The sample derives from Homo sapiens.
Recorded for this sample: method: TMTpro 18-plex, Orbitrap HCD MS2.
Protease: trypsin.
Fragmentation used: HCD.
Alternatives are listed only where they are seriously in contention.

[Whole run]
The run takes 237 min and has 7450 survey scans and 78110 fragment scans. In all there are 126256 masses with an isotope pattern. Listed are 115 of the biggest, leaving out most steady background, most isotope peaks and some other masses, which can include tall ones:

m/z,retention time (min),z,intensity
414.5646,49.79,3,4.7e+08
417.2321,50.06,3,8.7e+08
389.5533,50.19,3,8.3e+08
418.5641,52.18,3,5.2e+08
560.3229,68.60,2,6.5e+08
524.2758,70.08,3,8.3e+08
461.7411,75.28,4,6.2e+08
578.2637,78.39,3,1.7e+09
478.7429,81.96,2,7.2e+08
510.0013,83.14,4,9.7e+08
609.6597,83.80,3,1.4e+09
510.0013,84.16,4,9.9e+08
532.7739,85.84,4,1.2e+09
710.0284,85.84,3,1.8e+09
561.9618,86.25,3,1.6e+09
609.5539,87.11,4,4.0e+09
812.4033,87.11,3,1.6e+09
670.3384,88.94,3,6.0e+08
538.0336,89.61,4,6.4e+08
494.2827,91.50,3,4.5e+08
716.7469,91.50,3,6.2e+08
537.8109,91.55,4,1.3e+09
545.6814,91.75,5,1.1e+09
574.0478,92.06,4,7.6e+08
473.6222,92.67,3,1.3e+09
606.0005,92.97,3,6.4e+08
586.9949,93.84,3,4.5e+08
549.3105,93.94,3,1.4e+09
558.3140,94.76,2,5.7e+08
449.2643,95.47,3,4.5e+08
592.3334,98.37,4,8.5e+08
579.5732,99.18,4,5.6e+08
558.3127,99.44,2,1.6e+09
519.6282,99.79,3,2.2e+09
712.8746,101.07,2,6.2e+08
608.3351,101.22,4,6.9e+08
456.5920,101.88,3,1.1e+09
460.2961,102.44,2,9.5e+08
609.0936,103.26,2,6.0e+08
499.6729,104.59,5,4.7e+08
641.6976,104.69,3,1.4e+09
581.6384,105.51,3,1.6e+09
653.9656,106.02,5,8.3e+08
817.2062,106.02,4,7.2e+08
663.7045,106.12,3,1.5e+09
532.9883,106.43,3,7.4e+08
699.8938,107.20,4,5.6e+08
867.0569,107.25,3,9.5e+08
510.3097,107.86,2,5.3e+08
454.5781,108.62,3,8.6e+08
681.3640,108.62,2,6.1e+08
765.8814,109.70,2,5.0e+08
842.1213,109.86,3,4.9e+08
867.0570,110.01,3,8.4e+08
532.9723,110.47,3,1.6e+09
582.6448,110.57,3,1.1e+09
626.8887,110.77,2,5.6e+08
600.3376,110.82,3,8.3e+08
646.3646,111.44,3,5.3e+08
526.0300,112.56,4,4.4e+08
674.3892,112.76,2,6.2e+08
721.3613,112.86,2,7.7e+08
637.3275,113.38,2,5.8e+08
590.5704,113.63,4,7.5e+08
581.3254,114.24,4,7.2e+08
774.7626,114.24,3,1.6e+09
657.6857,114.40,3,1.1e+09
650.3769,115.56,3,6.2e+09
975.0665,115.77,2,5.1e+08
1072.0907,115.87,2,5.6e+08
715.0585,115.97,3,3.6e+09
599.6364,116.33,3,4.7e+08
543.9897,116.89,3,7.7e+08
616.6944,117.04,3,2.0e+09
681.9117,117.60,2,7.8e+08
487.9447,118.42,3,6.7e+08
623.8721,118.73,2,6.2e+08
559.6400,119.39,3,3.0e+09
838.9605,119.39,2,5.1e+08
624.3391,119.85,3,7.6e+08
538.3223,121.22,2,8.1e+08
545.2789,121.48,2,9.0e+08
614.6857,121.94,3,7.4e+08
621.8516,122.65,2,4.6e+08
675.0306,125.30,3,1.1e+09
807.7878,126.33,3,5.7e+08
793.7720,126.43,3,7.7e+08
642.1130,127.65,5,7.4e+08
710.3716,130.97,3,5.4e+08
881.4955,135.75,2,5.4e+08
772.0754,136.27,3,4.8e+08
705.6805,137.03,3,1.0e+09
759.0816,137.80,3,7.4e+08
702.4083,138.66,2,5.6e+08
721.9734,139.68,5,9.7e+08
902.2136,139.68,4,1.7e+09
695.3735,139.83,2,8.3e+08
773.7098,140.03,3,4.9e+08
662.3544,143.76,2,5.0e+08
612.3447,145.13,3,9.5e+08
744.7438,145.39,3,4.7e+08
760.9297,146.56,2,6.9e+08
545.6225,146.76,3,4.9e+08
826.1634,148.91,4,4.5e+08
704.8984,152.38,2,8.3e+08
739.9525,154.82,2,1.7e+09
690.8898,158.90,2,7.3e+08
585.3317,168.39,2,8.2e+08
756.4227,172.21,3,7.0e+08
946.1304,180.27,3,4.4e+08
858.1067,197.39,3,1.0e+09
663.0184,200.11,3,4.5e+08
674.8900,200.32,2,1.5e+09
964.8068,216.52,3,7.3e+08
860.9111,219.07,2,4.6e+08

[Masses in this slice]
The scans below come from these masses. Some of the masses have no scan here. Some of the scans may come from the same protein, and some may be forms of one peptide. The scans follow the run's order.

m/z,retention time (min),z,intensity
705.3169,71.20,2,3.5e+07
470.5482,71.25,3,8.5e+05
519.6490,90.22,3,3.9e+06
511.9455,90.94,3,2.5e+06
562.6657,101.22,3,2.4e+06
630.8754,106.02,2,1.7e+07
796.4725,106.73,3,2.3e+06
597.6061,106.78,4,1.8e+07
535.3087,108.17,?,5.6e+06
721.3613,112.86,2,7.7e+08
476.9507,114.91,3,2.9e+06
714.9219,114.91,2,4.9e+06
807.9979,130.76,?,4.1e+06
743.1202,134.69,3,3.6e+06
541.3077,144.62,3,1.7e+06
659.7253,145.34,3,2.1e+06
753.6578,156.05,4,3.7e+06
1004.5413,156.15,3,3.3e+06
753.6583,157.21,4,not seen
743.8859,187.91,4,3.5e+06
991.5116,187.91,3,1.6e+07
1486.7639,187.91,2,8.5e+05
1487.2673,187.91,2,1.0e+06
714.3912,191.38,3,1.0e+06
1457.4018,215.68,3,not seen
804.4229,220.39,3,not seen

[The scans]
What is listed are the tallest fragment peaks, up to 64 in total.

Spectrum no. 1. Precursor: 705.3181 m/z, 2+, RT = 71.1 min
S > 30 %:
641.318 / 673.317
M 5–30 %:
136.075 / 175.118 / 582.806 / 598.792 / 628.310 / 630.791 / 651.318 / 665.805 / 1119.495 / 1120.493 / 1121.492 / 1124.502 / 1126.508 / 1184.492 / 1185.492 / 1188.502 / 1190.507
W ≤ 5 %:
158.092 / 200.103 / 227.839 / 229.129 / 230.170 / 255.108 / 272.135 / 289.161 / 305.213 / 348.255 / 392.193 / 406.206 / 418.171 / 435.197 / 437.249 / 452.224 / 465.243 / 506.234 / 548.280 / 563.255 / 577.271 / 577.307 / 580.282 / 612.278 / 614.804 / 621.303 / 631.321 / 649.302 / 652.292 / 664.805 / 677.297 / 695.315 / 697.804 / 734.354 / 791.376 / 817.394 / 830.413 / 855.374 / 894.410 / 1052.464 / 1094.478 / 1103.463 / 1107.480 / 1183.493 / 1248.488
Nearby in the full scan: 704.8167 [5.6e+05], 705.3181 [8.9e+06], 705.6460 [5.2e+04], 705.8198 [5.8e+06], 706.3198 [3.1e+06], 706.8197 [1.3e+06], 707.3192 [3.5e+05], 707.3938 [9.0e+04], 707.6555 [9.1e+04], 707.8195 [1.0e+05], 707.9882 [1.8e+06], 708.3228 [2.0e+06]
Labelled peaks:
175.118	y1 +R
289.161	y2 +N
452.224	y3 +Y
580.282	y4 +Q
651.318	y5 +A
465.243	b1 +[TMTpro]-C[Carbamidomethyl]
612.278	b2 +M[Oxidation]
158.092	y1-NH3
272.135	y2-NH3
435.197	y3-NH3
563.255	y4-NH3
734.354	y6-CH4SO
548.280	b2-CH4SO
695.315	b3-CH4SO
894.410	b5-CH4SO
1103.463	b6-H2O
437.249	a1
673.317	prec-CH4SO^2+
136.075	imm(Y)
305.213	cleaved tag
Candidate sequences:
  [TMTpro]-C[Carbamidomethyl]M[Oxidation]M[Oxidation]AQYNR [very strong, 99%]

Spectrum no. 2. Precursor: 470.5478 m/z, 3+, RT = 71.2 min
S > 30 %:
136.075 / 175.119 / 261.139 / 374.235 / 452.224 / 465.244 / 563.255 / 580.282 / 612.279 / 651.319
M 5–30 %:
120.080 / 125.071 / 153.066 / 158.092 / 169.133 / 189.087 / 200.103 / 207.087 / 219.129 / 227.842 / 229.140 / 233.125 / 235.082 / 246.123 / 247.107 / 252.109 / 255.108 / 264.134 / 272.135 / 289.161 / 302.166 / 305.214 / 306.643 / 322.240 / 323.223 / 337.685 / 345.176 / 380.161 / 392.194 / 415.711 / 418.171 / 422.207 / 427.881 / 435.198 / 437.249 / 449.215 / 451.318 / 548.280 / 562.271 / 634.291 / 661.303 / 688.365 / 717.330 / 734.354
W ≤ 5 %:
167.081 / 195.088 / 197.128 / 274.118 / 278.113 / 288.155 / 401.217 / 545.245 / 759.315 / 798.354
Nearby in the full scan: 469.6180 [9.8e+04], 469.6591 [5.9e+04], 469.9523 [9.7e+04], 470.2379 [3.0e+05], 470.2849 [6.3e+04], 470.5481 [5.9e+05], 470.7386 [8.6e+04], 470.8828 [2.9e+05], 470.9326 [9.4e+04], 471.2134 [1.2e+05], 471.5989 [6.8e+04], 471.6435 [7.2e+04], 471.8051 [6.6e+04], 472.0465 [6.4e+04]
The same neutral mass as scan 1, in a different charge state and at about the same time. Shared peaks include that scan's b1, b2, y1, y2, y3, y4 and y5.
Labelled peaks:
175.119	y1 +R
289.161	y2 +N
452.224	y3 +Y
580.282	y4 +Q
651.319	y5 +A
798.354	y6 +M[Oxidation]
465.244	b1 +[TMTpro]-C[Carbamidomethyl]
612.279	b2 +M[Oxidation]
759.315	b3 +M[Oxidation]
158.092	y1-NH3
272.135	y2-NH3
435.198	y3-NH3
562.271	y4-H2O
563.255	y4-NH3
634.291	y5-NH3
734.354	y6-CH4SO
548.280	b2-CH4SO
437.249	a1
449.215	prec-CH4SO^3+
200.103	internal AQ
278.113	internal YN
136.075	imm(Y)
305.214	cleaved tag
Candidate sequences:
  [TMTpro]-C[Carbamidomethyl]M[Oxidation]M[Oxidation]AQYNR [very strong, 99%]

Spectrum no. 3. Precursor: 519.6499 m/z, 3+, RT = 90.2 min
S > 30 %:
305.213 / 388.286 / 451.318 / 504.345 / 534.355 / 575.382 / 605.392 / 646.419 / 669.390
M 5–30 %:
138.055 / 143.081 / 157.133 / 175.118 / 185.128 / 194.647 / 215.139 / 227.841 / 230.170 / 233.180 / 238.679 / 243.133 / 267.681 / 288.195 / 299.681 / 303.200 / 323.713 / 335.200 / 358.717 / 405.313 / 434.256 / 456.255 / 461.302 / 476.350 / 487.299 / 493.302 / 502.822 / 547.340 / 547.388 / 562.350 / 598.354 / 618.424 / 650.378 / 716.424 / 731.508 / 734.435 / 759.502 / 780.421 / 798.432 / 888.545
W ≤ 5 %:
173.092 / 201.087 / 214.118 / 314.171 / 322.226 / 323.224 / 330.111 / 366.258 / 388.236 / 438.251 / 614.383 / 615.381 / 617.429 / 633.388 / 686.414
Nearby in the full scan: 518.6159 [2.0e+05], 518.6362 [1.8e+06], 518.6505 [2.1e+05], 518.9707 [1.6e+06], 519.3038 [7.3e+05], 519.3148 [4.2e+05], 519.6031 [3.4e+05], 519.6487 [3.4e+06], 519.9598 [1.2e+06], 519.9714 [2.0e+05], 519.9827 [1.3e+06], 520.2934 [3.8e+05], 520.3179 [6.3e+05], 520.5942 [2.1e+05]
Labelled peaks:
451.318	y1 +K[TMTpro]
598.354	y2 +M[Oxidation]
299.681	y2^2+
669.390	y3 +A
335.200	y3^2+
798.432	y4 +E
504.345	b2 +K[TMTpro]A
575.382	b3 +A
288.195	b3^2+
646.419	b4 +A
323.713	b4^2+
759.502	b5 +L
888.545	b6 +E
534.355	y2-CH4SO
267.681	y2-CH4SO^2+
605.392	y3-CH4SO
303.200	y3-CH4SO^2+
734.435	y4-CH4SO
780.421	y4-H2O
405.313	a1
476.350	a2
547.388	a3
618.424	a4
731.508	a5
143.081	internal AA
157.133	internal AL-CO
173.092	internal EA-CO
185.128	internal AL
201.087	internal EA
214.118	internal AAA
215.139	internal LE-CO
243.133	internal LE
314.171	internal ALE
305.213	cleaved tag
Candidate sequences:
  K[TMTpro]AAALEAM[Oxidation]K[TMTpro] [strong, 90%]

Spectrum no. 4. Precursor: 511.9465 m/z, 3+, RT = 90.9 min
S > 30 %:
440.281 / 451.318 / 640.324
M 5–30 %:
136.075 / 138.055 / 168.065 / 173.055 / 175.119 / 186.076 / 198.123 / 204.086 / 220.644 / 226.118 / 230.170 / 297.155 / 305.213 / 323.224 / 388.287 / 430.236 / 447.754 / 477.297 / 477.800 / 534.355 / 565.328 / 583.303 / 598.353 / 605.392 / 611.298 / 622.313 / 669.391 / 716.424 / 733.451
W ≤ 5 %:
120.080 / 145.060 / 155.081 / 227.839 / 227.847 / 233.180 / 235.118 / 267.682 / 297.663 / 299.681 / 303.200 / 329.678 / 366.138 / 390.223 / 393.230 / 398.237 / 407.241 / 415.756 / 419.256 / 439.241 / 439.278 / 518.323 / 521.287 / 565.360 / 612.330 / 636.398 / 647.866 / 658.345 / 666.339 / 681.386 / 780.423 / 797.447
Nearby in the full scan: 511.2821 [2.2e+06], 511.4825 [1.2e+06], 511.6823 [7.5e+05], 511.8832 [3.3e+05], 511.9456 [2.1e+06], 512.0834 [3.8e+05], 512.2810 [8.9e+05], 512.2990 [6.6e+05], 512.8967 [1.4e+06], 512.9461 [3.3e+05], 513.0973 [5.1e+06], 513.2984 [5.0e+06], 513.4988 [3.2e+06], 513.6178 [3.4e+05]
Labelled peaks:
451.318	y1 +K[TMTpro]
598.353	y2 +M[Oxidation]
299.681	y2^2+
669.391	y3 +A
797.447	y4 +Q
447.754	y5^2+ +P
640.324	b3 +[TMTpro]-GDY
534.355	y2-CH4SO
267.682	y2-CH4SO^2+
605.392	y3-CH4SO
733.451	y4-CH4SO
780.423	y4-NH3
415.756	y5-CH4SO^2+
439.241	y5-NH3^2+
622.313	b3-H2O
612.330	a3
297.155	internal PQA
136.075	imm(Y)
305.213	cleaved tag
Candidate sequences:
  [TMTpro]-GDYPQAM[Oxidation]K[TMTpro] [very strong, 99%]

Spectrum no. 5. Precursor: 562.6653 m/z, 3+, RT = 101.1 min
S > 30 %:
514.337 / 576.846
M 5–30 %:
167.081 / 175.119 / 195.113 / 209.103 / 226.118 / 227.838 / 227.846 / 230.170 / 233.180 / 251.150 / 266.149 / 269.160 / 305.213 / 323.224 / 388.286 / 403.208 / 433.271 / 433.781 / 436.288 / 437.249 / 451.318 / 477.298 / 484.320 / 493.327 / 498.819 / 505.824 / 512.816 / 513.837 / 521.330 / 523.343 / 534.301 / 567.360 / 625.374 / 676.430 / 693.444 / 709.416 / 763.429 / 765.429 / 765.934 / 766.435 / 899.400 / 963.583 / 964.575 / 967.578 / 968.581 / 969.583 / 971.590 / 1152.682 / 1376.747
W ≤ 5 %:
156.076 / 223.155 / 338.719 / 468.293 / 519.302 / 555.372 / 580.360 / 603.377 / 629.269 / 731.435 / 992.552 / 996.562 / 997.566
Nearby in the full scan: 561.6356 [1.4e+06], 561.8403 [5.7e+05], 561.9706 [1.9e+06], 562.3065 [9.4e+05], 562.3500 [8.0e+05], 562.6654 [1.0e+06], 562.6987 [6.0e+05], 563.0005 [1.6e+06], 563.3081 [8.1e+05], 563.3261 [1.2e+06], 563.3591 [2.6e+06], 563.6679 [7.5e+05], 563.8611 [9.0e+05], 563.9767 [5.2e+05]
Labelled peaks:
269.160	y2 +HL
437.249	y4 +PA
534.301	y5 +P
433.781	b2^2+ +[TMTpro]-K[TMTpro]E
477.298	b3^2+ +S
512.816	b4^2+ +A
1152.682	b5 +Q
576.846	b5^2+
625.374	b6^2+ +P
709.416	b8^2+ +PA
251.150	y2-H2O
468.293	b3-H2O^2+
266.149	internal PPA
403.208	internal PPAH
305.213	cleaved tag
Candidate sequences:
  [TMTpro]-K[TMTpro]ESAQPPAHL [very strong, 99%]

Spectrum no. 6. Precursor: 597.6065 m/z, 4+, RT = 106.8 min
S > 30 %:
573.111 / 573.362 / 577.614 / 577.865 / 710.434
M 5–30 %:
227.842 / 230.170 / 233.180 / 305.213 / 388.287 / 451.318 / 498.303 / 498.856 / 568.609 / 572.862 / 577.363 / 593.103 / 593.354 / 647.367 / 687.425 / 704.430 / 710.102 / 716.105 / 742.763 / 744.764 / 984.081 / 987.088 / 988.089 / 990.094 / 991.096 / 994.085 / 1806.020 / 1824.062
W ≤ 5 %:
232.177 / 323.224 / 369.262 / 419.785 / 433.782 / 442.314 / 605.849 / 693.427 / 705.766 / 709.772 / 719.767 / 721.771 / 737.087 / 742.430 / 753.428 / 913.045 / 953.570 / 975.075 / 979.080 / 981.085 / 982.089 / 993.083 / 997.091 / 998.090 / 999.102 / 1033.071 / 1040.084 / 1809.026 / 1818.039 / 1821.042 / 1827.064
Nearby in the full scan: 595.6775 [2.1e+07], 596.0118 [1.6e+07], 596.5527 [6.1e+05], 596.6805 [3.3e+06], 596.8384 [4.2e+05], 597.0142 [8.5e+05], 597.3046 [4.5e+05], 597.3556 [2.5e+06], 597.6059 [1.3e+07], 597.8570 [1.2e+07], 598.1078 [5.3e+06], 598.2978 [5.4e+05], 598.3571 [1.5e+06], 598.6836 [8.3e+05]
Labelled peaks:
451.318	y1 +K[TMTpro]
442.314	y2^2+ +K[TMTpro]
498.856	y3^2+ +L
369.262	b1^2+ +[TMTpro]-K[TMTpro]
433.782	b2^2+ +E
498.303	b3^2+ +E
605.849	b6^2+ +GTG
647.367	b7-H3PO4^2+
573.111	prec-H3PO4^4+
593.103	prec-H2O^4+
593.354	prec-NH3^4+
305.213	cleaved tag
573.362	prec-H3PO4^4+ iso1
Candidate sequences:
  [TMTpro]-K[TMTpro]EEGTGT[Phospho]LK[TMTpro]K[TMTpro] [strong, 85%]
  [TMTpro]-K[TMTpro]EEGT[Phospho]GTLK[TMTpro]K[TMTpro] [very weak, 15%]
Same sequence; the site is what is uncertain.

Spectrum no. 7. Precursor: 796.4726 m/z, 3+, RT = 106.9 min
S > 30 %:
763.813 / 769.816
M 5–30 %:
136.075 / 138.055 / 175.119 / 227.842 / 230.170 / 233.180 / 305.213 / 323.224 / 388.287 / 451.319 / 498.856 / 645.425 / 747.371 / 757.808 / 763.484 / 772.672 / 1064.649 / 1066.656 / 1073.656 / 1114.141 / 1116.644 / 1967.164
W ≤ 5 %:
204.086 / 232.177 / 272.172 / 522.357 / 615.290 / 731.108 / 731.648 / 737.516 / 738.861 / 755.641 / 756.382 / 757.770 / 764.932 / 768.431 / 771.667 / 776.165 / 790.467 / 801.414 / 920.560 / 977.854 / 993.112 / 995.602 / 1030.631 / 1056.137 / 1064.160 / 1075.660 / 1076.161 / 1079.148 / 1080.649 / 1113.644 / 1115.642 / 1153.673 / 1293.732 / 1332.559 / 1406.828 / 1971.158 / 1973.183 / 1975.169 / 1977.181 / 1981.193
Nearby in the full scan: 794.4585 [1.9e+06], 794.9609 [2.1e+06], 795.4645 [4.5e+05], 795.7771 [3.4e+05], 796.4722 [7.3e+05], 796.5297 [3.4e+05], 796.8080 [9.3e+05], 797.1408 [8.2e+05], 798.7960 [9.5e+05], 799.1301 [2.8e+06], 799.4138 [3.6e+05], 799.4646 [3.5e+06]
Labelled peaks:
451.319	y1 +K[TMTpro]
498.856	y3^2+ +LK[TMTpro]
737.516	b1 +[TMTpro]-K[TMTpro]
995.602	b3 +EE
1153.673	b5 +GT
1293.732	b7-H3PO4
763.813	prec-H3PO4^3+
790.467	prec-H2O^3+
305.213	cleaved tag
Candidate sequences:
  [TMTpro]-K[TMTpro]EEGTGT[Phospho]LK[TMTpro]K[TMTpro] [strong, 95%]
  [TMTpro]-K[TMTpro]EEGT[Phospho]GTLK[TMTpro]K[TMTpro] [very weak, 5%]
Same sequence; the site is what is uncertain.

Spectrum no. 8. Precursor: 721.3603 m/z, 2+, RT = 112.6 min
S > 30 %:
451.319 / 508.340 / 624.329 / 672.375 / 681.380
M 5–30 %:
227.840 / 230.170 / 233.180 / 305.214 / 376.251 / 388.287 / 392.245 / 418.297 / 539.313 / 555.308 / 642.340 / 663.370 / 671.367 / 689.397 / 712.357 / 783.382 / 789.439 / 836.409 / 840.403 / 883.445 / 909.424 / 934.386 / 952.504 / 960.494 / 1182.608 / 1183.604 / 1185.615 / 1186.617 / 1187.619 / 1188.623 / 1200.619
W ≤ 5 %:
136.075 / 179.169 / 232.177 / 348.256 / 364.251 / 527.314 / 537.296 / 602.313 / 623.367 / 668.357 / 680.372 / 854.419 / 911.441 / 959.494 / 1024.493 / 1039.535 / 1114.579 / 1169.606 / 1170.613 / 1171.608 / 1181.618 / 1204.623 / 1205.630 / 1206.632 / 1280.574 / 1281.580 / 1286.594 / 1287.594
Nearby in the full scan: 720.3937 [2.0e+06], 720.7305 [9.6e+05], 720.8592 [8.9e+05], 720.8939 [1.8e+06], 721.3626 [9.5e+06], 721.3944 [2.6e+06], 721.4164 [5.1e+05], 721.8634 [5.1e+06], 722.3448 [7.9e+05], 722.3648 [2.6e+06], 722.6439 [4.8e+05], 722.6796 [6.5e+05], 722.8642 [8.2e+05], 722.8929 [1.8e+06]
Labelled peaks:
451.319	y1 +K[TMTpro]
602.313	y2 +C[Trioxidation]
376.251	b1 +[TMTpro]-A
539.313	b2 +Y
668.357	b3 +E
783.382	b4 +D
840.403	b5 +G
348.256	a1
712.357	prec-H2O^2+
136.075	imm(Y)
305.214	cleaved tag
Candidate sequences:
  [TMTpro]-AYEDGC[Trioxidation]K[TMTpro] [strong, 90%]

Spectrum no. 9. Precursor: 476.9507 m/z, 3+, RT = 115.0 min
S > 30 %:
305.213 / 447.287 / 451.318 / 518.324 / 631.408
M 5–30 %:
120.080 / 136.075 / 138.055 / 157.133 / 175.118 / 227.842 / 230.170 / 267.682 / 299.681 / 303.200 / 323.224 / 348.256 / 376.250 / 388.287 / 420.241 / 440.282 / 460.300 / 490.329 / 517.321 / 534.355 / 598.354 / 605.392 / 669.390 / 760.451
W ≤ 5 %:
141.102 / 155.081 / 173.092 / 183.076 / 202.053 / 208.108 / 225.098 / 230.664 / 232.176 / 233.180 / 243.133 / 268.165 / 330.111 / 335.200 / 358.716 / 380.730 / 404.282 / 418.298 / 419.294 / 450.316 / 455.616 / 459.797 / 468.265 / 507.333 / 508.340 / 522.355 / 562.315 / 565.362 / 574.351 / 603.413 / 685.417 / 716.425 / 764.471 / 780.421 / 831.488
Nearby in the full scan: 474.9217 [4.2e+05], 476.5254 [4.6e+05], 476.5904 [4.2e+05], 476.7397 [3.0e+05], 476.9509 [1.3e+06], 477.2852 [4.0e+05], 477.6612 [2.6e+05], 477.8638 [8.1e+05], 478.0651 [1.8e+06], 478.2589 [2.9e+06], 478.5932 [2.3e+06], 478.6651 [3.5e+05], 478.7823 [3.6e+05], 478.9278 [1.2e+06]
Against scan 3, this peptide measures about 128.10 Da lighter. Shared peaks include that scan's y1, y2, y2^2+, y3 and y3^2+. Shifted by that mass: that scan's b2 to 376.250 (b1 here), b3 to 447.287 (b2 here), b4 to 518.324 (b3 here), b5 to 631.408 (b4 here), b6 to 760.451 (b5 here).
Labelled peaks:
451.318	y1 +K[TMTpro]
598.354	y2 +M[Oxidation]
299.681	y2^2+
669.390	y3 +A
335.200	y3^2+
376.250	b1 +[TMTpro]-A
447.287	b2 +A
518.324	b3 +A
631.408	b4 +L
760.451	b5 +E
831.488	b6 +A
534.355	y2-CH4SO
267.682	y2-CH4SO^2+
605.392	y3-CH4SO
303.200	y3-CH4SO^2+
780.421	y4-H2O
348.256	a1
419.294	a2
490.329	a3
603.413	a4
455.616	prec-CH4SO^3+
243.133	internal LE
305.213	cleaved tag
Candidate sequences:
  [TMTpro]-AAALEAM[Oxidation]K[TMTpro] [very strong, 99%]

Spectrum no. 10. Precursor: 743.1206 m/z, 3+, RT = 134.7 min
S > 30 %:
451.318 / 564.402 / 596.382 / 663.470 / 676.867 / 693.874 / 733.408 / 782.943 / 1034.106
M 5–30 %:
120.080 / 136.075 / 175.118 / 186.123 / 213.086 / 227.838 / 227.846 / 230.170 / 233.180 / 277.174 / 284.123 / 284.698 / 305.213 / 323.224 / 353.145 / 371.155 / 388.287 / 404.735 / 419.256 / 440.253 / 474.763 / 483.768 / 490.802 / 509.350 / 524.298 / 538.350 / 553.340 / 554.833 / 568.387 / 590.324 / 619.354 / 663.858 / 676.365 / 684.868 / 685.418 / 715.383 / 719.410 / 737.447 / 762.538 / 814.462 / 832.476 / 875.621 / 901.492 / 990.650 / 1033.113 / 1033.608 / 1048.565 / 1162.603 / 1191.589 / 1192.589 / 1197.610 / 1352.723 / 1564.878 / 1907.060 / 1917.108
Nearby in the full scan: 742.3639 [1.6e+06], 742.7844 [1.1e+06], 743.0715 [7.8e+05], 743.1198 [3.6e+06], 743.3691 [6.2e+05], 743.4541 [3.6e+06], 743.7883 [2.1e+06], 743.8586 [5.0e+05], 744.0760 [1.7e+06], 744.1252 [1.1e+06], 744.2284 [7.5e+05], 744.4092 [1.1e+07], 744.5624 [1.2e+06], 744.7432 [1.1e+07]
Labelled peaks:
451.318	y1 +K[TMTpro]
564.402	y2 +L
663.470	y3 +V
762.538	y4 +V
875.621	y5 +I
990.650	y6 +D
419.256	b1 +[TMTpro]-N
490.802	b3^2+ +K[TMTpro]E
554.833	b4^2+ +Q
619.354	b5^2+ +E
1352.723	b6 +D
676.867	b6^2+
733.408	b7^2+ +I
1564.878	b8 +V
782.943	b8^2+
832.476	b9^2+ +V
737.447	prec-NH3^3+
305.213	cleaved tag
Candidate sequences:
  [TMTpro]-NK[TMTpro]EQEDIVVLK[TMTpro] [very strong, 99%]

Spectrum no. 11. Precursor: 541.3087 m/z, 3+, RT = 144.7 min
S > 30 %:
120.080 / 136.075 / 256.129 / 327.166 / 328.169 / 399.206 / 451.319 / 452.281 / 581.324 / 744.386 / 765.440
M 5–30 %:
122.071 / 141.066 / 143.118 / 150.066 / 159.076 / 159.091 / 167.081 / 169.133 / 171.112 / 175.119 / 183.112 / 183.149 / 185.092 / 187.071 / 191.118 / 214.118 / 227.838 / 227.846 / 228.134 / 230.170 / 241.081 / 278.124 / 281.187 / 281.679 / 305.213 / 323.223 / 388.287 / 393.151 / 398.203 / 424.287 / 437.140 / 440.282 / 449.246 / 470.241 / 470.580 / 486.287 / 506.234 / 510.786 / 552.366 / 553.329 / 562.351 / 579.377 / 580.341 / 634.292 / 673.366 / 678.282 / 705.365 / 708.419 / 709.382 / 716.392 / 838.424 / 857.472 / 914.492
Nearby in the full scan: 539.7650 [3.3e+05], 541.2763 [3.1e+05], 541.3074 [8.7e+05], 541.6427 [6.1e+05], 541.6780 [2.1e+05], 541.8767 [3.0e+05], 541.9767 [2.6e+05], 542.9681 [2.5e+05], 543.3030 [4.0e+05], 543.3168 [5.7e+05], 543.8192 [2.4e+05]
Labelled peaks:
451.319	y1 +K[TMTpro]
579.377	y2 +Q
708.419	y3 +E
765.440	y4 +G
452.281	b1 +[TMTpro]-F
581.324	b2 +E
744.386	b3 +Y
857.472	b4 +I
914.492	b5 +G
562.351	y2-NH3
281.679	y2-NH3^2+
424.287	a1
553.329	a2
716.392	a3
143.118	internal IG-CO
159.076	internal GE-CO
171.112	internal IG
187.071	internal GE
120.080	imm(F)
136.075	imm(Y)
305.213	cleaved tag
Candidate sequences:
  [TMTpro]-FEYIGEQK[TMTpro] [very strong, 99%]

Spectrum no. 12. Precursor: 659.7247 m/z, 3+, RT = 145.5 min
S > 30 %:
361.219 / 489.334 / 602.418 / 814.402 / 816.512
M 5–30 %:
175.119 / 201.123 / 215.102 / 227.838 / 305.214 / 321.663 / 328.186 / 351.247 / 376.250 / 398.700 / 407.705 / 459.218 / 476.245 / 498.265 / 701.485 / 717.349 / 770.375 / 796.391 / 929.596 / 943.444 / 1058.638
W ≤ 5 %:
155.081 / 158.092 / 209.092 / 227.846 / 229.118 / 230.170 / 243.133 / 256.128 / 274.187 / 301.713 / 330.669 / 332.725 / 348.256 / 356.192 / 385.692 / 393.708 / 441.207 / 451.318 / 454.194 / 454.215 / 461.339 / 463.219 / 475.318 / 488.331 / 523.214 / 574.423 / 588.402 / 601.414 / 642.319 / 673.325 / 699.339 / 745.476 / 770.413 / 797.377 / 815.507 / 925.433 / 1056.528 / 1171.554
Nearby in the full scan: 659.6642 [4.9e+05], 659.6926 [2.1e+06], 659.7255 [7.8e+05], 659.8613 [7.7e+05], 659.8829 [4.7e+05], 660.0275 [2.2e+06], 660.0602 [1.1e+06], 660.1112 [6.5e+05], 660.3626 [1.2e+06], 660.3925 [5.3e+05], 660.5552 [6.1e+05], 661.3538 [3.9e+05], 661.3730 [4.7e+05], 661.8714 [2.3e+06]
Labelled peaks: nothing assigned
Candidate sequences: no peptide assigned

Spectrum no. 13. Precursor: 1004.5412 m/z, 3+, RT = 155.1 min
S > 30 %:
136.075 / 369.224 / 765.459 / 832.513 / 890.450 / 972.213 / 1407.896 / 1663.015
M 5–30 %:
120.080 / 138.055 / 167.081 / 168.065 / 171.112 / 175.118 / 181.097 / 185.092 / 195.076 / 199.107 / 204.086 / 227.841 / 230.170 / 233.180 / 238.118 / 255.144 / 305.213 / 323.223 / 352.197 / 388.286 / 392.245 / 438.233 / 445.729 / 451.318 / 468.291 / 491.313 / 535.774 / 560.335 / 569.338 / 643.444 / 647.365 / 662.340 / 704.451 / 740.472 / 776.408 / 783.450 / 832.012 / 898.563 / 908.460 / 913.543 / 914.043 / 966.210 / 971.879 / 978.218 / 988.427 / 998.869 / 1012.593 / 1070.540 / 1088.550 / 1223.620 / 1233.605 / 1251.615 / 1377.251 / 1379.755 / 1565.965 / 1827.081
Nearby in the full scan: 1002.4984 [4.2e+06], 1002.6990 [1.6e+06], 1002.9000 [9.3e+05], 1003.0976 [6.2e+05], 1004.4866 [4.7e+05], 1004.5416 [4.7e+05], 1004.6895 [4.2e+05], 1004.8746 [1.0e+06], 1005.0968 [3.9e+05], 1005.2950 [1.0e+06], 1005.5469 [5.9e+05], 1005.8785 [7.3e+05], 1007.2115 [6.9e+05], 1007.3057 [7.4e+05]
Labelled peaks:
175.118	y1 +R
369.224	y3 +PP
468.291	y4 +V
569.338	y5 +T
765.459	y7 +PV
1407.896	y10 +PLK[TMTpro]
704.451	y10^2+
1565.965	y12 +SA
1663.015	y13 +P
832.012	y13^2+
913.543	y14^2+ +Y
1012.593	y16^2+ +PT
392.245	b1 +[TMTpro]-S
491.313	b2 +V
988.427	b6
255.144	y2-NH3
352.197	y3-NH3
560.335	b3-H3PO4
647.365	b4-H3PO4
776.408	b5-H3PO4
890.450	b6-H3PO4
1088.550	b8-H3PO4
1251.615	b9-H3PO4
971.879	prec-H3PO4^3+
998.869	prec-NH3^3+
167.081	internal PS-H2O
171.112	internal PT-CO
181.097	internal PT-H2O
185.092	internal PS
199.107	internal PT
643.444	internal PLK[TMTpro]
898.563	internal PSAPLK[TMTpro]
136.075	imm(Y)
305.213	cleaved tag
832.513	y13^2+ iso1
914.043	y14^2+ iso1
Candidate sequences:
  [TMTpro]-SVS[Phospho]SENPTYPSAPLK[TMTpro]PVTVPPR [moderate, 65%]
  [TMTpro]-SVSS[Phospho]ENPTYPSAPLK[TMTpro]PVTVPPR [very weak, 35%]
Same sequence; the site is what is uncertain.

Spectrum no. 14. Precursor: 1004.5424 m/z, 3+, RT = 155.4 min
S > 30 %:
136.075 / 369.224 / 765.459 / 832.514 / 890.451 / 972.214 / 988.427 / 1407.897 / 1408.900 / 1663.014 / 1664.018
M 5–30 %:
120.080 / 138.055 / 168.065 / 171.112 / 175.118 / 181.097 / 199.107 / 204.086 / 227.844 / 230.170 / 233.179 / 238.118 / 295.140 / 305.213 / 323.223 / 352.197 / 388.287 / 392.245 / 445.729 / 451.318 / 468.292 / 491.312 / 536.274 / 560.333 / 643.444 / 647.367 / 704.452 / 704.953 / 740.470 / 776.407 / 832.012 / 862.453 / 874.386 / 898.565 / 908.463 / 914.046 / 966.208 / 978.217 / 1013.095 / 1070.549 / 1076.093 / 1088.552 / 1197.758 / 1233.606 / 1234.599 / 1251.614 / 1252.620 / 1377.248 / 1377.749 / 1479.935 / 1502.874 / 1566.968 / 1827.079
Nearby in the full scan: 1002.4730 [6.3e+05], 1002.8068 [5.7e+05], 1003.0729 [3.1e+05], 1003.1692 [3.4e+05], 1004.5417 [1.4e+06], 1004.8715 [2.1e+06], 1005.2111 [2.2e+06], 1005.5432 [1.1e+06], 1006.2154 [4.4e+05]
Labelled peaks:
175.118	y1 +R
369.224	y3 +PP
468.292	y4 +V
765.459	y7 +PVT
1197.758	y8 +K[TMTpro]
1407.897	y10 +PL
704.452	y10^2+
1663.014	y13 +PSA
832.012	y13^2+
392.245	b1 +[TMTpro]-S
491.312	b2 +V
874.386	b5 +S[Phospho]SE
988.427	b6 +N
352.197	y3-NH3
560.333	b3-H3PO4
647.367	b4-H3PO4
776.407	b5-H3PO4
890.451	b6-H3PO4
1088.552	b8-H3PO4
1251.614	b9-H3PO4
171.112	internal PT-CO
181.097	internal PT-H2O
199.107	internal PT
643.444	internal PLK[TMTpro]
898.565	internal PSAPLK[TMTpro]
136.075	imm(Y)
305.213	cleaved tag
704.953	y10^2+ iso1
832.514	y13^2+ iso1
1252.620	b9-H3PO4 iso1
1408.900	y10 iso1
Candidate sequences:
  [TMTpro]-SVS[Phospho]SENPTYPSAPLK[TMTpro]PVTVPPR [moderate, 80%]
  [TMTpro]-SVSS[Phospho]ENPTYPSAPLK[TMTpro]PVTVPPR [very weak, 20%]
Same sequence; the site is what is uncertain.

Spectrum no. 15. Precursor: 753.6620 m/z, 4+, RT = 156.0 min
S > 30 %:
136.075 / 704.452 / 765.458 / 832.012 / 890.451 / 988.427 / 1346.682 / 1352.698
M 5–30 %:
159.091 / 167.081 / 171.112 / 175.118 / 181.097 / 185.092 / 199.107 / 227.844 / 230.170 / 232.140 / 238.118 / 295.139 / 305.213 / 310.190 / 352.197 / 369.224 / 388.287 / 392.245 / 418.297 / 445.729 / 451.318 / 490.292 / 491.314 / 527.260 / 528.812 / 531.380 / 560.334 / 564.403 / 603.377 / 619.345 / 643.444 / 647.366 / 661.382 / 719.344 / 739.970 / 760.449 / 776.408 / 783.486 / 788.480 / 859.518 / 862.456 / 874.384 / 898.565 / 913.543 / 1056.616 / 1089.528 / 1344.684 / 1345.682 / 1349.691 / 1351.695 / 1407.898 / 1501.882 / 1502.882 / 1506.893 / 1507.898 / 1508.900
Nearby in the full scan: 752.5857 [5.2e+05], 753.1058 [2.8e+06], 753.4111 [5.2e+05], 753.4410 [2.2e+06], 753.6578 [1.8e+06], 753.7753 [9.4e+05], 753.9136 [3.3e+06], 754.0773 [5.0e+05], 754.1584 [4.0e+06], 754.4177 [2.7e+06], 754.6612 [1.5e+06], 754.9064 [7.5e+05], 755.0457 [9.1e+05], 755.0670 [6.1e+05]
Labelled peaks:
175.118	y1 +R
369.224	y3 +PP
765.458	y7
1407.898	y10 +PLK[TMTpro]
704.452	y10^2+
739.970	y11^2+ +A
783.486	y12^2+ +S
832.012	y13^2+ +P
913.543	y14^2+ +Y
392.245	b1 +[TMTpro]-S
491.314	b2 +V
874.384	b5 +S[Phospho]SE
988.427	b6 +N
352.197	y3-NH3
560.334	b3-H3PO4
647.366	b4-H3PO4
776.408	b5-H3PO4
890.451	b6-H3PO4
167.081	internal PS-H2O
171.112	internal PT-CO
181.097	internal PT-H2O
185.092	internal PS
199.107	internal PT
643.444	internal PLK[TMTpro]
898.565	internal PSAPLK[TMTpro]
136.075	imm(Y)
305.213	cleaved tag
Candidate sequences:
  [TMTpro]-SVS[Phospho]SENPTYPSAPLK[TMTpro]PVTVPPR [moderate, 70%]
  [TMTpro]-SVSS[Phospho]ENPTYPSAPLK[TMTpro]PVTVPPR [very weak, 15%]
Same sequence; the site is what is uncertain.

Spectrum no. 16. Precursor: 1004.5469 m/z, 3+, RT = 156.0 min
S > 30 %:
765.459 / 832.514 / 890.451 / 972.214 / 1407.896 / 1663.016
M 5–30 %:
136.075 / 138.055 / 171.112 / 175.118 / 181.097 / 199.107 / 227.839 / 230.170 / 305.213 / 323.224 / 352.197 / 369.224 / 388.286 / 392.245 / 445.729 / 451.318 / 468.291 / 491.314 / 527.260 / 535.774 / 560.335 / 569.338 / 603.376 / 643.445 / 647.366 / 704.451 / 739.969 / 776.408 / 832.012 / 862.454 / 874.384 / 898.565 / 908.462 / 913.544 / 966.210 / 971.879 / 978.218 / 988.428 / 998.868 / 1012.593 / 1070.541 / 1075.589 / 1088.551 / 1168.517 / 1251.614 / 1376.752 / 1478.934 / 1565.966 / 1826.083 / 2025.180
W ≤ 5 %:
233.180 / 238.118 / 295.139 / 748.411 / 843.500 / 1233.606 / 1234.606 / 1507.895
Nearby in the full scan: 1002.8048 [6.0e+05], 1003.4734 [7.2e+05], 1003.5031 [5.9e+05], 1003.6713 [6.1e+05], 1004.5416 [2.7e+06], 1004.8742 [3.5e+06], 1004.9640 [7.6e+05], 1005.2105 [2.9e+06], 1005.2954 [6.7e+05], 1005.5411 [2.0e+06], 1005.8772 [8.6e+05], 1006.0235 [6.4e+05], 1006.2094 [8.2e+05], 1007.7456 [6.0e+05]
Labelled peaks:
175.118	y1 +R
369.224	y3 +PP
468.291	y4 +V
569.338	y5 +T
765.459	y7 +PV
1407.896	y10 +PLK[TMTpro]
704.451	y10^2+
1478.934	y11 +A
739.969	y11^2+
1565.966	y12 +S
1663.016	y13 +P
832.012	y13^2+
1826.083	y14 +Y
913.544	y14^2+
1012.593	y16^2+ +PT
392.245	b1 +[TMTpro]-S
491.314	b2 +V
874.384	b5 +S[Phospho]SE
988.428	b6 +N
352.197	y3-NH3
560.335	b3-H3PO4
647.366	b4-H3PO4
776.408	b5-H3PO4
890.451	b6-H3PO4
1088.551	b8-H3PO4
1168.517	b8-H2O
1251.614	b9-H3PO4
971.879	prec-H3PO4^3+
998.868	prec-NH3^3+
171.112	internal PT-CO
181.097	internal PT-H2O
199.107	internal PT
643.445	internal PLK[TMTpro]
898.565	internal PSAPLK[TMTpro]
136.075	imm(Y)
305.213	cleaved tag
832.514	y13^2+ iso1
Candidate sequences:
  [TMTpro]-SVS[Phospho]SENPTYPSAPLK[TMTpro]PVTVPPR [moderate, 65%]
  [TMTpro]-SVSS[Phospho]ENPTYPSAPLK[TMTpro]PVTVPPR [very weak, 25%]
Same sequence; the site is what is uncertain.

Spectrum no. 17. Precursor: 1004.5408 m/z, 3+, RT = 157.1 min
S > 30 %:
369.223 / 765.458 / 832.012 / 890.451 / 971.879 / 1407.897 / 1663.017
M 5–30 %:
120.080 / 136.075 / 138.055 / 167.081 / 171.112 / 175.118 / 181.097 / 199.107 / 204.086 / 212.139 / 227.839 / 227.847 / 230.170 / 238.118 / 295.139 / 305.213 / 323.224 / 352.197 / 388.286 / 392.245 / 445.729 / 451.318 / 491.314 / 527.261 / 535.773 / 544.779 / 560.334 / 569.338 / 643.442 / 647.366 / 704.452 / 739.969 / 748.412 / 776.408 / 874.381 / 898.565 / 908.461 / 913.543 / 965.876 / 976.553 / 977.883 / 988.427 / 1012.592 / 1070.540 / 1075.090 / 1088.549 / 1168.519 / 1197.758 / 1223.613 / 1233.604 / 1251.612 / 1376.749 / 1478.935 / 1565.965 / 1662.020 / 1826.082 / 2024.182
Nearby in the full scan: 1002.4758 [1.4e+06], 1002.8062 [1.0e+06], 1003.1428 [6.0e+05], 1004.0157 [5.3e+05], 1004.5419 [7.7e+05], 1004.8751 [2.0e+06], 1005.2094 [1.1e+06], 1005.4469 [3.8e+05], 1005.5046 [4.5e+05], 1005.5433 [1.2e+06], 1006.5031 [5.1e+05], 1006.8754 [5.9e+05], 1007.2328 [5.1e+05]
Labelled peaks:
175.118	y1 +R
369.223	y3 +PP
569.338	y5 +TV
765.458	y7 +PV
1197.758	y8 +K[TMTpro]
1407.897	y10 +PL
704.452	y10^2+
1478.935	y11 +A
739.969	y11^2+
1565.965	y12 +S
1663.017	y13 +P
832.012	y13^2+
1826.082	y14 +Y
913.543	y14^2+
2024.182	y16 +PT
1012.592	y16^2+
392.245	b1 +[TMTpro]-S
491.314	b2 +V
874.381	b5 +S[Phospho]SE
988.427	b6 +N
352.197	y3-NH3
560.334	b3-H3PO4
647.366	b4-H3PO4
776.408	b5-H3PO4
890.451	b6-H3PO4
1088.549	b8-H3PO4
1168.519	b8-H2O
1251.612	b9-H3PO4
1075.090	b15-H3PO4^2+
971.879	prec-H3PO4^3+
171.112	internal PT-CO
181.097	internal PT-H2O
199.107	internal PT
643.442	internal PLK[TMTpro]
898.565	internal PSAPLK[TMTpro]
136.075	imm(Y)
305.213	cleaved tag
Candidate sequences:
  [TMTpro]-SVS[Phospho]SENPTYPSAPLK[TMTpro]PVTVPPR [moderate, 70%]
  [TMTpro]-SVSS[Phospho]ENPTYPSAPLK[TMTpro]PVTVPPR [very weak, 25%]
Same sequence; the site is what is uncertain.

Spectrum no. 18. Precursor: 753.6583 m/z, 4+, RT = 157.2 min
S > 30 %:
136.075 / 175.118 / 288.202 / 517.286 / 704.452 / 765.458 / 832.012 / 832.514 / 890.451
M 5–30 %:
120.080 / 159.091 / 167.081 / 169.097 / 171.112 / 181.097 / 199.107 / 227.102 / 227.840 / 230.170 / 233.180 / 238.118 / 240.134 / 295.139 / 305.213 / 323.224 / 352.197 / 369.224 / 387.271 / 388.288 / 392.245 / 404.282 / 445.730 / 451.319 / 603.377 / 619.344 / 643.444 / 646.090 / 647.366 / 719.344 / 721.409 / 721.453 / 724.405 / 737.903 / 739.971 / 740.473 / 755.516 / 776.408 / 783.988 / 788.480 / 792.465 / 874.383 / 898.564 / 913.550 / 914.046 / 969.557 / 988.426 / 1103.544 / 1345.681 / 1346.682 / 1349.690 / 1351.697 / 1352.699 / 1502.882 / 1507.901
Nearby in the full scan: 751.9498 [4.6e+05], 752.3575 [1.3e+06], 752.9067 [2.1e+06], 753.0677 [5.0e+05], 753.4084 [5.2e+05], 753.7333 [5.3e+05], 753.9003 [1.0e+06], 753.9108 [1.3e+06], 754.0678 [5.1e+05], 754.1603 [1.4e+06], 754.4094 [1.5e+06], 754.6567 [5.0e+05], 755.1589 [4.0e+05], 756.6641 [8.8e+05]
Labelled peaks:
175.118	y1 +R
369.224	y3 +PP
765.458	y7
704.452	y10^2+ +PLK[TMTpro]
739.971	y11^2+ +A
832.012	y13^2+ +PS
913.550	y14^2+ +Y
392.245	b1 +[TMTpro]-S
874.383	b5
988.426	b6 +N
352.197	y3-NH3
647.366	b4-H3PO4
776.408	b5-H3PO4
890.451	b6-H3PO4
643.444	internal PLK[TMTpro]
898.564	internal PSAPLK[TMTpro]
136.075	imm(Y)
305.213	cleaved tag
740.473	y11^2+ iso1
832.514	y13^2+ iso1
914.046	y14^2+ iso1
Candidate sequences:
  [TMTpro]-SVS[Phospho]SENPTYPSAPLK[TMTpro]PVTVPPR [moderate, 70%]
  [TMTpro]-SVSS[Phospho]ENPTYPSAPLK[TMTpro]PVTVPPR [very weak, 25%]
Same sequence; the site is what is uncertain.

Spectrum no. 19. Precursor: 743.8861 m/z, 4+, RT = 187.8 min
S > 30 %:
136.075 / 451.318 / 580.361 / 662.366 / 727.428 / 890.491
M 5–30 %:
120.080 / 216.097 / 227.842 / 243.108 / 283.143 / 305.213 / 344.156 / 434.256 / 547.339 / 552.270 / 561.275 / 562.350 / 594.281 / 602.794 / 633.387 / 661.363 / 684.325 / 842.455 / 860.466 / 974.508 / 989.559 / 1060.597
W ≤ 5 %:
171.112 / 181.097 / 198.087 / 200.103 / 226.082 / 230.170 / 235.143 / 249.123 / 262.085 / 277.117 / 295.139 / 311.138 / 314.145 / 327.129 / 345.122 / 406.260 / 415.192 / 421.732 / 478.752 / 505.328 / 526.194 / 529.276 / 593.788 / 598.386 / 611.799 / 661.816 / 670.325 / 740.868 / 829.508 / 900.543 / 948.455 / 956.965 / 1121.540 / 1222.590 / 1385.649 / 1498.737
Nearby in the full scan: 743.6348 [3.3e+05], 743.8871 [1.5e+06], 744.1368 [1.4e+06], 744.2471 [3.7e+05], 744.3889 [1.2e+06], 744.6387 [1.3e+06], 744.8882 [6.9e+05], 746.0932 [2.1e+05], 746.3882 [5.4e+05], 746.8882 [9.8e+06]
Labelled peaks:
451.318	y1 +K[TMTpro]
580.361	y2 +E
727.428	y3 +F
890.491	y4 +Y
989.559	y5 +V
1060.597	y6 +A
434.256	b1 +[TMTpro]-E
547.339	b2 +L
662.366	b3 +D
860.466	b5 +PT
974.508	b6 +N
1121.540	b7 +M[Oxidation]
1222.590	b8 +T
1385.649	b9 +Y
1498.737	b10 +I
562.350	y2-H2O
842.455	b5-H2O
406.260	a1
171.112	internal AV
198.087	internal TN-H2O
200.103	internal QA
216.097	internal TN
243.108	internal NQ
249.123	internal FE-CO
262.085	internal NM[Oxidation]
277.117	internal FE
283.143	internal YF-CO
311.138	internal YF
314.145	internal NQA
344.156	internal TNQ
415.192	internal TNQA
526.194	internal NM[Oxidation]TY
120.080	imm(F)
136.075	imm(Y)
305.213	cleaved tag
Candidate sequences:
  [TMTpro]-ELDPTNM[Oxidation]TYITNQAAVYFEK[TMTpro] [very strong, 99%]

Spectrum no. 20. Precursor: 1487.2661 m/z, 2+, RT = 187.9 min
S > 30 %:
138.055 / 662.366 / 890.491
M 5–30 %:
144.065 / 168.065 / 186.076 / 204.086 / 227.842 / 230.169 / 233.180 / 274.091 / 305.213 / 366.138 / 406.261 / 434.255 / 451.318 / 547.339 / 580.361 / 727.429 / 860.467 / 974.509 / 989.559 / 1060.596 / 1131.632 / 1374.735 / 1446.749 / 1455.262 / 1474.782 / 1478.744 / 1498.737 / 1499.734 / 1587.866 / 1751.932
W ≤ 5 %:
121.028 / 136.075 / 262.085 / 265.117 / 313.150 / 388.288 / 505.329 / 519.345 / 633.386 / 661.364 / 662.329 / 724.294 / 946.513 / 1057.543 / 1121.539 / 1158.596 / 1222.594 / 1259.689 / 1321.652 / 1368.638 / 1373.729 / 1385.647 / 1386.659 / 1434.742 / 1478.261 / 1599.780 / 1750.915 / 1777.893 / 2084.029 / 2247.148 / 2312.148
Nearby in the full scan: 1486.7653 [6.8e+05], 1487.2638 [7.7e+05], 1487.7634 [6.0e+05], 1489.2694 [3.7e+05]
Labelled peaks:
451.318	y1 +K[TMTpro]
580.361	y2 +E
727.429	y3 +F
890.491	y4 +Y
989.559	y5 +V
1060.596	y6 +A
1131.632	y7 +A
1259.689	y8 +Q
1373.729	y9 +N
1474.782	y10 +T
1587.866	y11 +I
1750.915	y12 +Y
434.255	b1 +[TMTpro]-E
547.339	b2 +L
662.366	b3 +D
860.467	b5 +PT
974.509	b6 +N
1121.539	b7 +M[Oxidation]
1222.594	b8 +T
1385.647	b9 +Y
1498.737	b10 +I
1599.780	b11 +T
2247.148	y17-CH4SO
1057.543	b7-CH4SO
1158.596	b8-CH4SO
1321.652	b9-CH4SO
1368.638	b9-NH3
1434.742	b10-CH4SO
1777.893	b13-CH4SO
406.261	a1
519.345	a2
946.513	a6
262.085	internal NM[Oxidation]
265.117	internal TY
313.150	internal PTN
724.294	internal PTNM[Oxidation]TY
136.075	imm(Y)
305.213	cleaved tag
1374.735	y9 iso1
1386.659	b9 iso1
1499.734	b10 iso1
1751.932	y12 iso1
Candidate sequences:
  [TMTpro]-ELDPTNM[Oxidation]TYITNQAAVYFEK[TMTpro] picked at isotope +1 [very strong, 99%]

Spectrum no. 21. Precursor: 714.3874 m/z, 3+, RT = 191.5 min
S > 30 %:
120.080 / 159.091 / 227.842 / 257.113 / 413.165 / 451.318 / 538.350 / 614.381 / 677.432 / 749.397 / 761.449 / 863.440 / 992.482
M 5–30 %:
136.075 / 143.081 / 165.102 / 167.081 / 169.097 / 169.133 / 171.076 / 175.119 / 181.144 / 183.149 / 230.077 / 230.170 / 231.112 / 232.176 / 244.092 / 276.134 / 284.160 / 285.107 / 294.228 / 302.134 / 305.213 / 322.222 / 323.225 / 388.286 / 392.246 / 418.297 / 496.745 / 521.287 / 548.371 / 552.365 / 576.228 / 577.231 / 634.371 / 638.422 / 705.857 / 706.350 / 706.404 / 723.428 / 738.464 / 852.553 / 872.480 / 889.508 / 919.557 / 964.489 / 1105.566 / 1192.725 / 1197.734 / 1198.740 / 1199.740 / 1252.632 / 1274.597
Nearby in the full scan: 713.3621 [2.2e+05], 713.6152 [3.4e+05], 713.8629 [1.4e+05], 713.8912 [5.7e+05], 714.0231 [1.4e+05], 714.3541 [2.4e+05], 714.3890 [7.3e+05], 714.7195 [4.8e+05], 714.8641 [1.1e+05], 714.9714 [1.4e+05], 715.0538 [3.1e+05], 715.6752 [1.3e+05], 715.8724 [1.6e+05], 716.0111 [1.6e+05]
Labelled peaks:
451.318	y1 +K[TMTpro]
614.381	y2 +Y
761.449	y3 +F
889.508	y4 +Q
392.246	b1 +[TMTpro]-S
521.287	b2 +E
634.371	b3 +I
749.397	b4 +D
863.440	b5 +N
992.482	b6 +E
1105.566	b7 +L
1252.632	b8 +F
872.480	y4-NH3
964.489	a6
230.077	internal DN
244.092	internal NE
276.134	internal FQ
120.080	imm(F)
136.075	imm(Y)
305.213	cleaved tag
Candidate sequences:
  [TMTpro]-SEIDNELFQFYK[TMTpro] [very strong, 99%]

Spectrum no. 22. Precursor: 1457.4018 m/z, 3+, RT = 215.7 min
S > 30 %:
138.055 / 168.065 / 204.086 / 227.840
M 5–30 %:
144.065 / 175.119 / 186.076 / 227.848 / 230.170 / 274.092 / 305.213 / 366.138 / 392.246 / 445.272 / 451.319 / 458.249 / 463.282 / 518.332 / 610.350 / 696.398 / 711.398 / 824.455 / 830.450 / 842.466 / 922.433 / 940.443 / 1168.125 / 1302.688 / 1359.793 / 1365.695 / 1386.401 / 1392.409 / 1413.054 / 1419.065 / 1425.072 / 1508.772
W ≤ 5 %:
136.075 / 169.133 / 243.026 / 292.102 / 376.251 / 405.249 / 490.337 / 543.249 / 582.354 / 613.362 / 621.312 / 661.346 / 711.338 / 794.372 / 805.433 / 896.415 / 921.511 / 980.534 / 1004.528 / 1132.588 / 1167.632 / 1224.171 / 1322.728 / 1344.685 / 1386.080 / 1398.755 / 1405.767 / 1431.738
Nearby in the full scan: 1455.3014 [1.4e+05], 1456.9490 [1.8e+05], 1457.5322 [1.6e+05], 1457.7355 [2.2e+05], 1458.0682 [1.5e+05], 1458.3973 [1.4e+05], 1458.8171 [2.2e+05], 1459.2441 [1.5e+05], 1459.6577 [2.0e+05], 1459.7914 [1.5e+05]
Labelled peaks:
175.119	y1 +R
458.249	y3 +PW
621.312	y4 +Y
805.433	y6 +AL
1004.528	y8 +AQ
1132.588	y9 +Q
1302.688	y11 +GL
1431.738	y12 +E
1167.632	y18^2+
1224.171	y19^2+ +L
392.246	b1 +[TMTpro]-S
463.282	b2 +A
610.350	b3 +F
711.398	b4 +T
980.534	b7 +PAT
445.272	b2-H2O
1365.695	b12-H3PO4
582.354	a3
136.075	imm(Y)
305.213	cleaved tag
1168.125	y18^2+ iso1
Candidate sequences:
  [TMTpro]-SAFTPATATGSS[Phospho]PS[Phospho]PVLGQGEK[TMTpro]VEGLQAQALYPWR [weak, 55%]
  [TMTpro]-SAFTPATATGS[Phospho]SPS[Phospho]PVLGQGEK[TMTpro]VEGLQAQALYPWR [very weak, 15%]
  [TMTpro]-SAFTPATAT[Phospho]GSSPS[Phospho]PVLGQGEK[TMTpro]VEGLQAQALYPWR [very weak, 10%]
  none of these [very weak, 20%]
Same sequence; the site is what is uncertain.

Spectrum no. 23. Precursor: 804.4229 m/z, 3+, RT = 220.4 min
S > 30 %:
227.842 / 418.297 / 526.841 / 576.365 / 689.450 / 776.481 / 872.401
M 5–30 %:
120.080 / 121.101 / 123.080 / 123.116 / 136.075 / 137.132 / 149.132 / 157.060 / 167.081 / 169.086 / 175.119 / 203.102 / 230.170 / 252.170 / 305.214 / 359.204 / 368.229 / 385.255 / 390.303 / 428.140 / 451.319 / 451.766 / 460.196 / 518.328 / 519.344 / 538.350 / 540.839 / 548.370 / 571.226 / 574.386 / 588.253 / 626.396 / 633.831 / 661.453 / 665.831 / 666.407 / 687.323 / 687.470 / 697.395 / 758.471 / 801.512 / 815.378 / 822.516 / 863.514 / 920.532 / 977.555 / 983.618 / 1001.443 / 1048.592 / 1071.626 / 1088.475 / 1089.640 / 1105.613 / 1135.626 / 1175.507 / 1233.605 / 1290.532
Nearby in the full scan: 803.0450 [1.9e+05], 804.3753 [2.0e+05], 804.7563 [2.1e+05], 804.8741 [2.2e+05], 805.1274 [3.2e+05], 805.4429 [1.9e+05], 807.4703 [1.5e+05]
Labelled peaks:
175.119	y1 +R
385.255	y3 +PL
626.396	y5 +QL
822.516	y7 +PV
1233.605	y10 +PM[Oxidation]S[Phospho]
665.831	y11^2+ +P
418.297	b1 +[TMTpro]-L
574.386	b3 +VG
687.470	b4 +L
801.512	b5 +N
368.229	y3-NH3
1135.626	y10-H3PO4
633.831	y11-CH4SO^2+
983.618	b7-H3PO4
390.303	a1
305.214	cleaved tag
Candidate sequences:
  [TMTpro]-LVGLNLS[Phospho]PPM[Oxidation]S[Phospho]PVQLPLR [very strong, 99%]

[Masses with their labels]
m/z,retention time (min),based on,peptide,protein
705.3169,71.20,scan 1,[TMTpro]-C[Carbamidomethyl]M[Oxidation]M[Oxidation]AQYNR,STIP1
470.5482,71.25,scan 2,[TMTpro]-C[Carbamidomethyl]M[Oxidation]M[Oxidation]AQYNR,STIP1
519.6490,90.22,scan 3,K[TMTpro]AAALEAM[Oxidation]K[TMTpro],STIP1
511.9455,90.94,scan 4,[TMTpro]-GDYPQAM[Oxidation]K[TMTpro],STIP1
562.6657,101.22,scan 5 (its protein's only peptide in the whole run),[TMTpro]-K[TMTpro]ESAQPPAHL,CCS (rests on one peptide)
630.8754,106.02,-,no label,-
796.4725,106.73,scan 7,[TMTpro]-K[TMTpro]EEGTGT[Phospho]LK[TMTpro]K[TMTpro] (site uncertain),TLN2
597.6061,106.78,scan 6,[TMTpro]-K[TMTpro]EEGTGT[Phospho]LK[TMTpro]K[TMTpro] (site uncertain),TLN2
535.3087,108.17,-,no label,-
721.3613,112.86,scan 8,[TMTpro]-AYEDGC[Trioxidation]K[TMTpro],STIP1
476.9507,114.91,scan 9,[TMTpro]-AAALEAM[Oxidation]K[TMTpro],STIP1
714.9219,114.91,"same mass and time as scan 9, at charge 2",[TMTpro]-AAALEAM[Oxidation]K[TMTpro],STIP1
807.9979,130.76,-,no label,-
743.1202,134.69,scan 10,[TMTpro]-NK[TMTpro]EQEDIVVLK[TMTpro],ITSN1
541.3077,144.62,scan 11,[TMTpro]-FEYIGEQK[TMTpro],SH3D19
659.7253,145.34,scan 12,no label,-
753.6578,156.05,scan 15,[TMTpro]-SVS[Phospho]SENPTYPSAPLK[TMTpro]PVTVPPR (site uncertain),SH3D19
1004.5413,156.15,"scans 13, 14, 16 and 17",[TMTpro]-SVS[Phospho]SENPTYPSAPLK[TMTpro]PVTVPPR (site uncertain),SH3D19
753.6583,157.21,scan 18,[TMTpro]-SVS[Phospho]SENPTYPSAPLK[TMTpro]PVTVPPR (site uncertain),SH3D19
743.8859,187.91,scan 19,[TMTpro]-ELDPTNM[Oxidation]TYITNQAAVYFEK[TMTpro],STIP1
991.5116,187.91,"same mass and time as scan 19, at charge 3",[TMTpro]-ELDPTNM[Oxidation]TYITNQAAVYFEK[TMTpro],STIP1
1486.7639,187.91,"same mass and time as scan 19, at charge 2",[TMTpro]-ELDPTNM[Oxidation]TYITNQAAVYFEK[TMTpro],STIP1
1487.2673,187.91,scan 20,[TMTpro]-ELDPTNM[Oxidation]TYITNQAAVYFEK[TMTpro] picked at isotope +1,STIP1
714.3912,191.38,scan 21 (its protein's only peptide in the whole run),[TMTpro]-SEIDNELFQFYK[TMTpro],N4BP2L2 (rests on one peptide)
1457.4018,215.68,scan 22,[TMTpro]-SAFTPATATGSS[Phospho]PS[Phospho]PVLGQGEK[TMTpro]VEGLQAQALYPWR (site uncertain),ITSN1
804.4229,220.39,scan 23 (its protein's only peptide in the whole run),[TMTpro]-LVGLNLS[Phospho]PPM[Oxidation]S[Phospho]PVQLPLR,SPICE1 (rests on one peptide)

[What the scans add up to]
- Scans 1, 2, 3, 4, 8, 9, 19 and 20: 6 peptides of Stress-induced-phosphoprotein 1 (STIP1, P31948). These scans cover residues 57-63, 253-272, 374-381, 434-442 and 471-478 of its 543 residues.
- Scans 10 and 22: 2 peptides of Intersectin-1 (ITSN1, Q15811). These scans cover residues 462-472 and 891-925 of its 1721 residues.
- Scans 11, 13, 14, 15, 16, 17 and 18: 2 peptides of SH3 domain-containing protein 19 (SH3D19, Q5HYK7). These scans cover residues 148-169 and 580-587 of its 790 residues.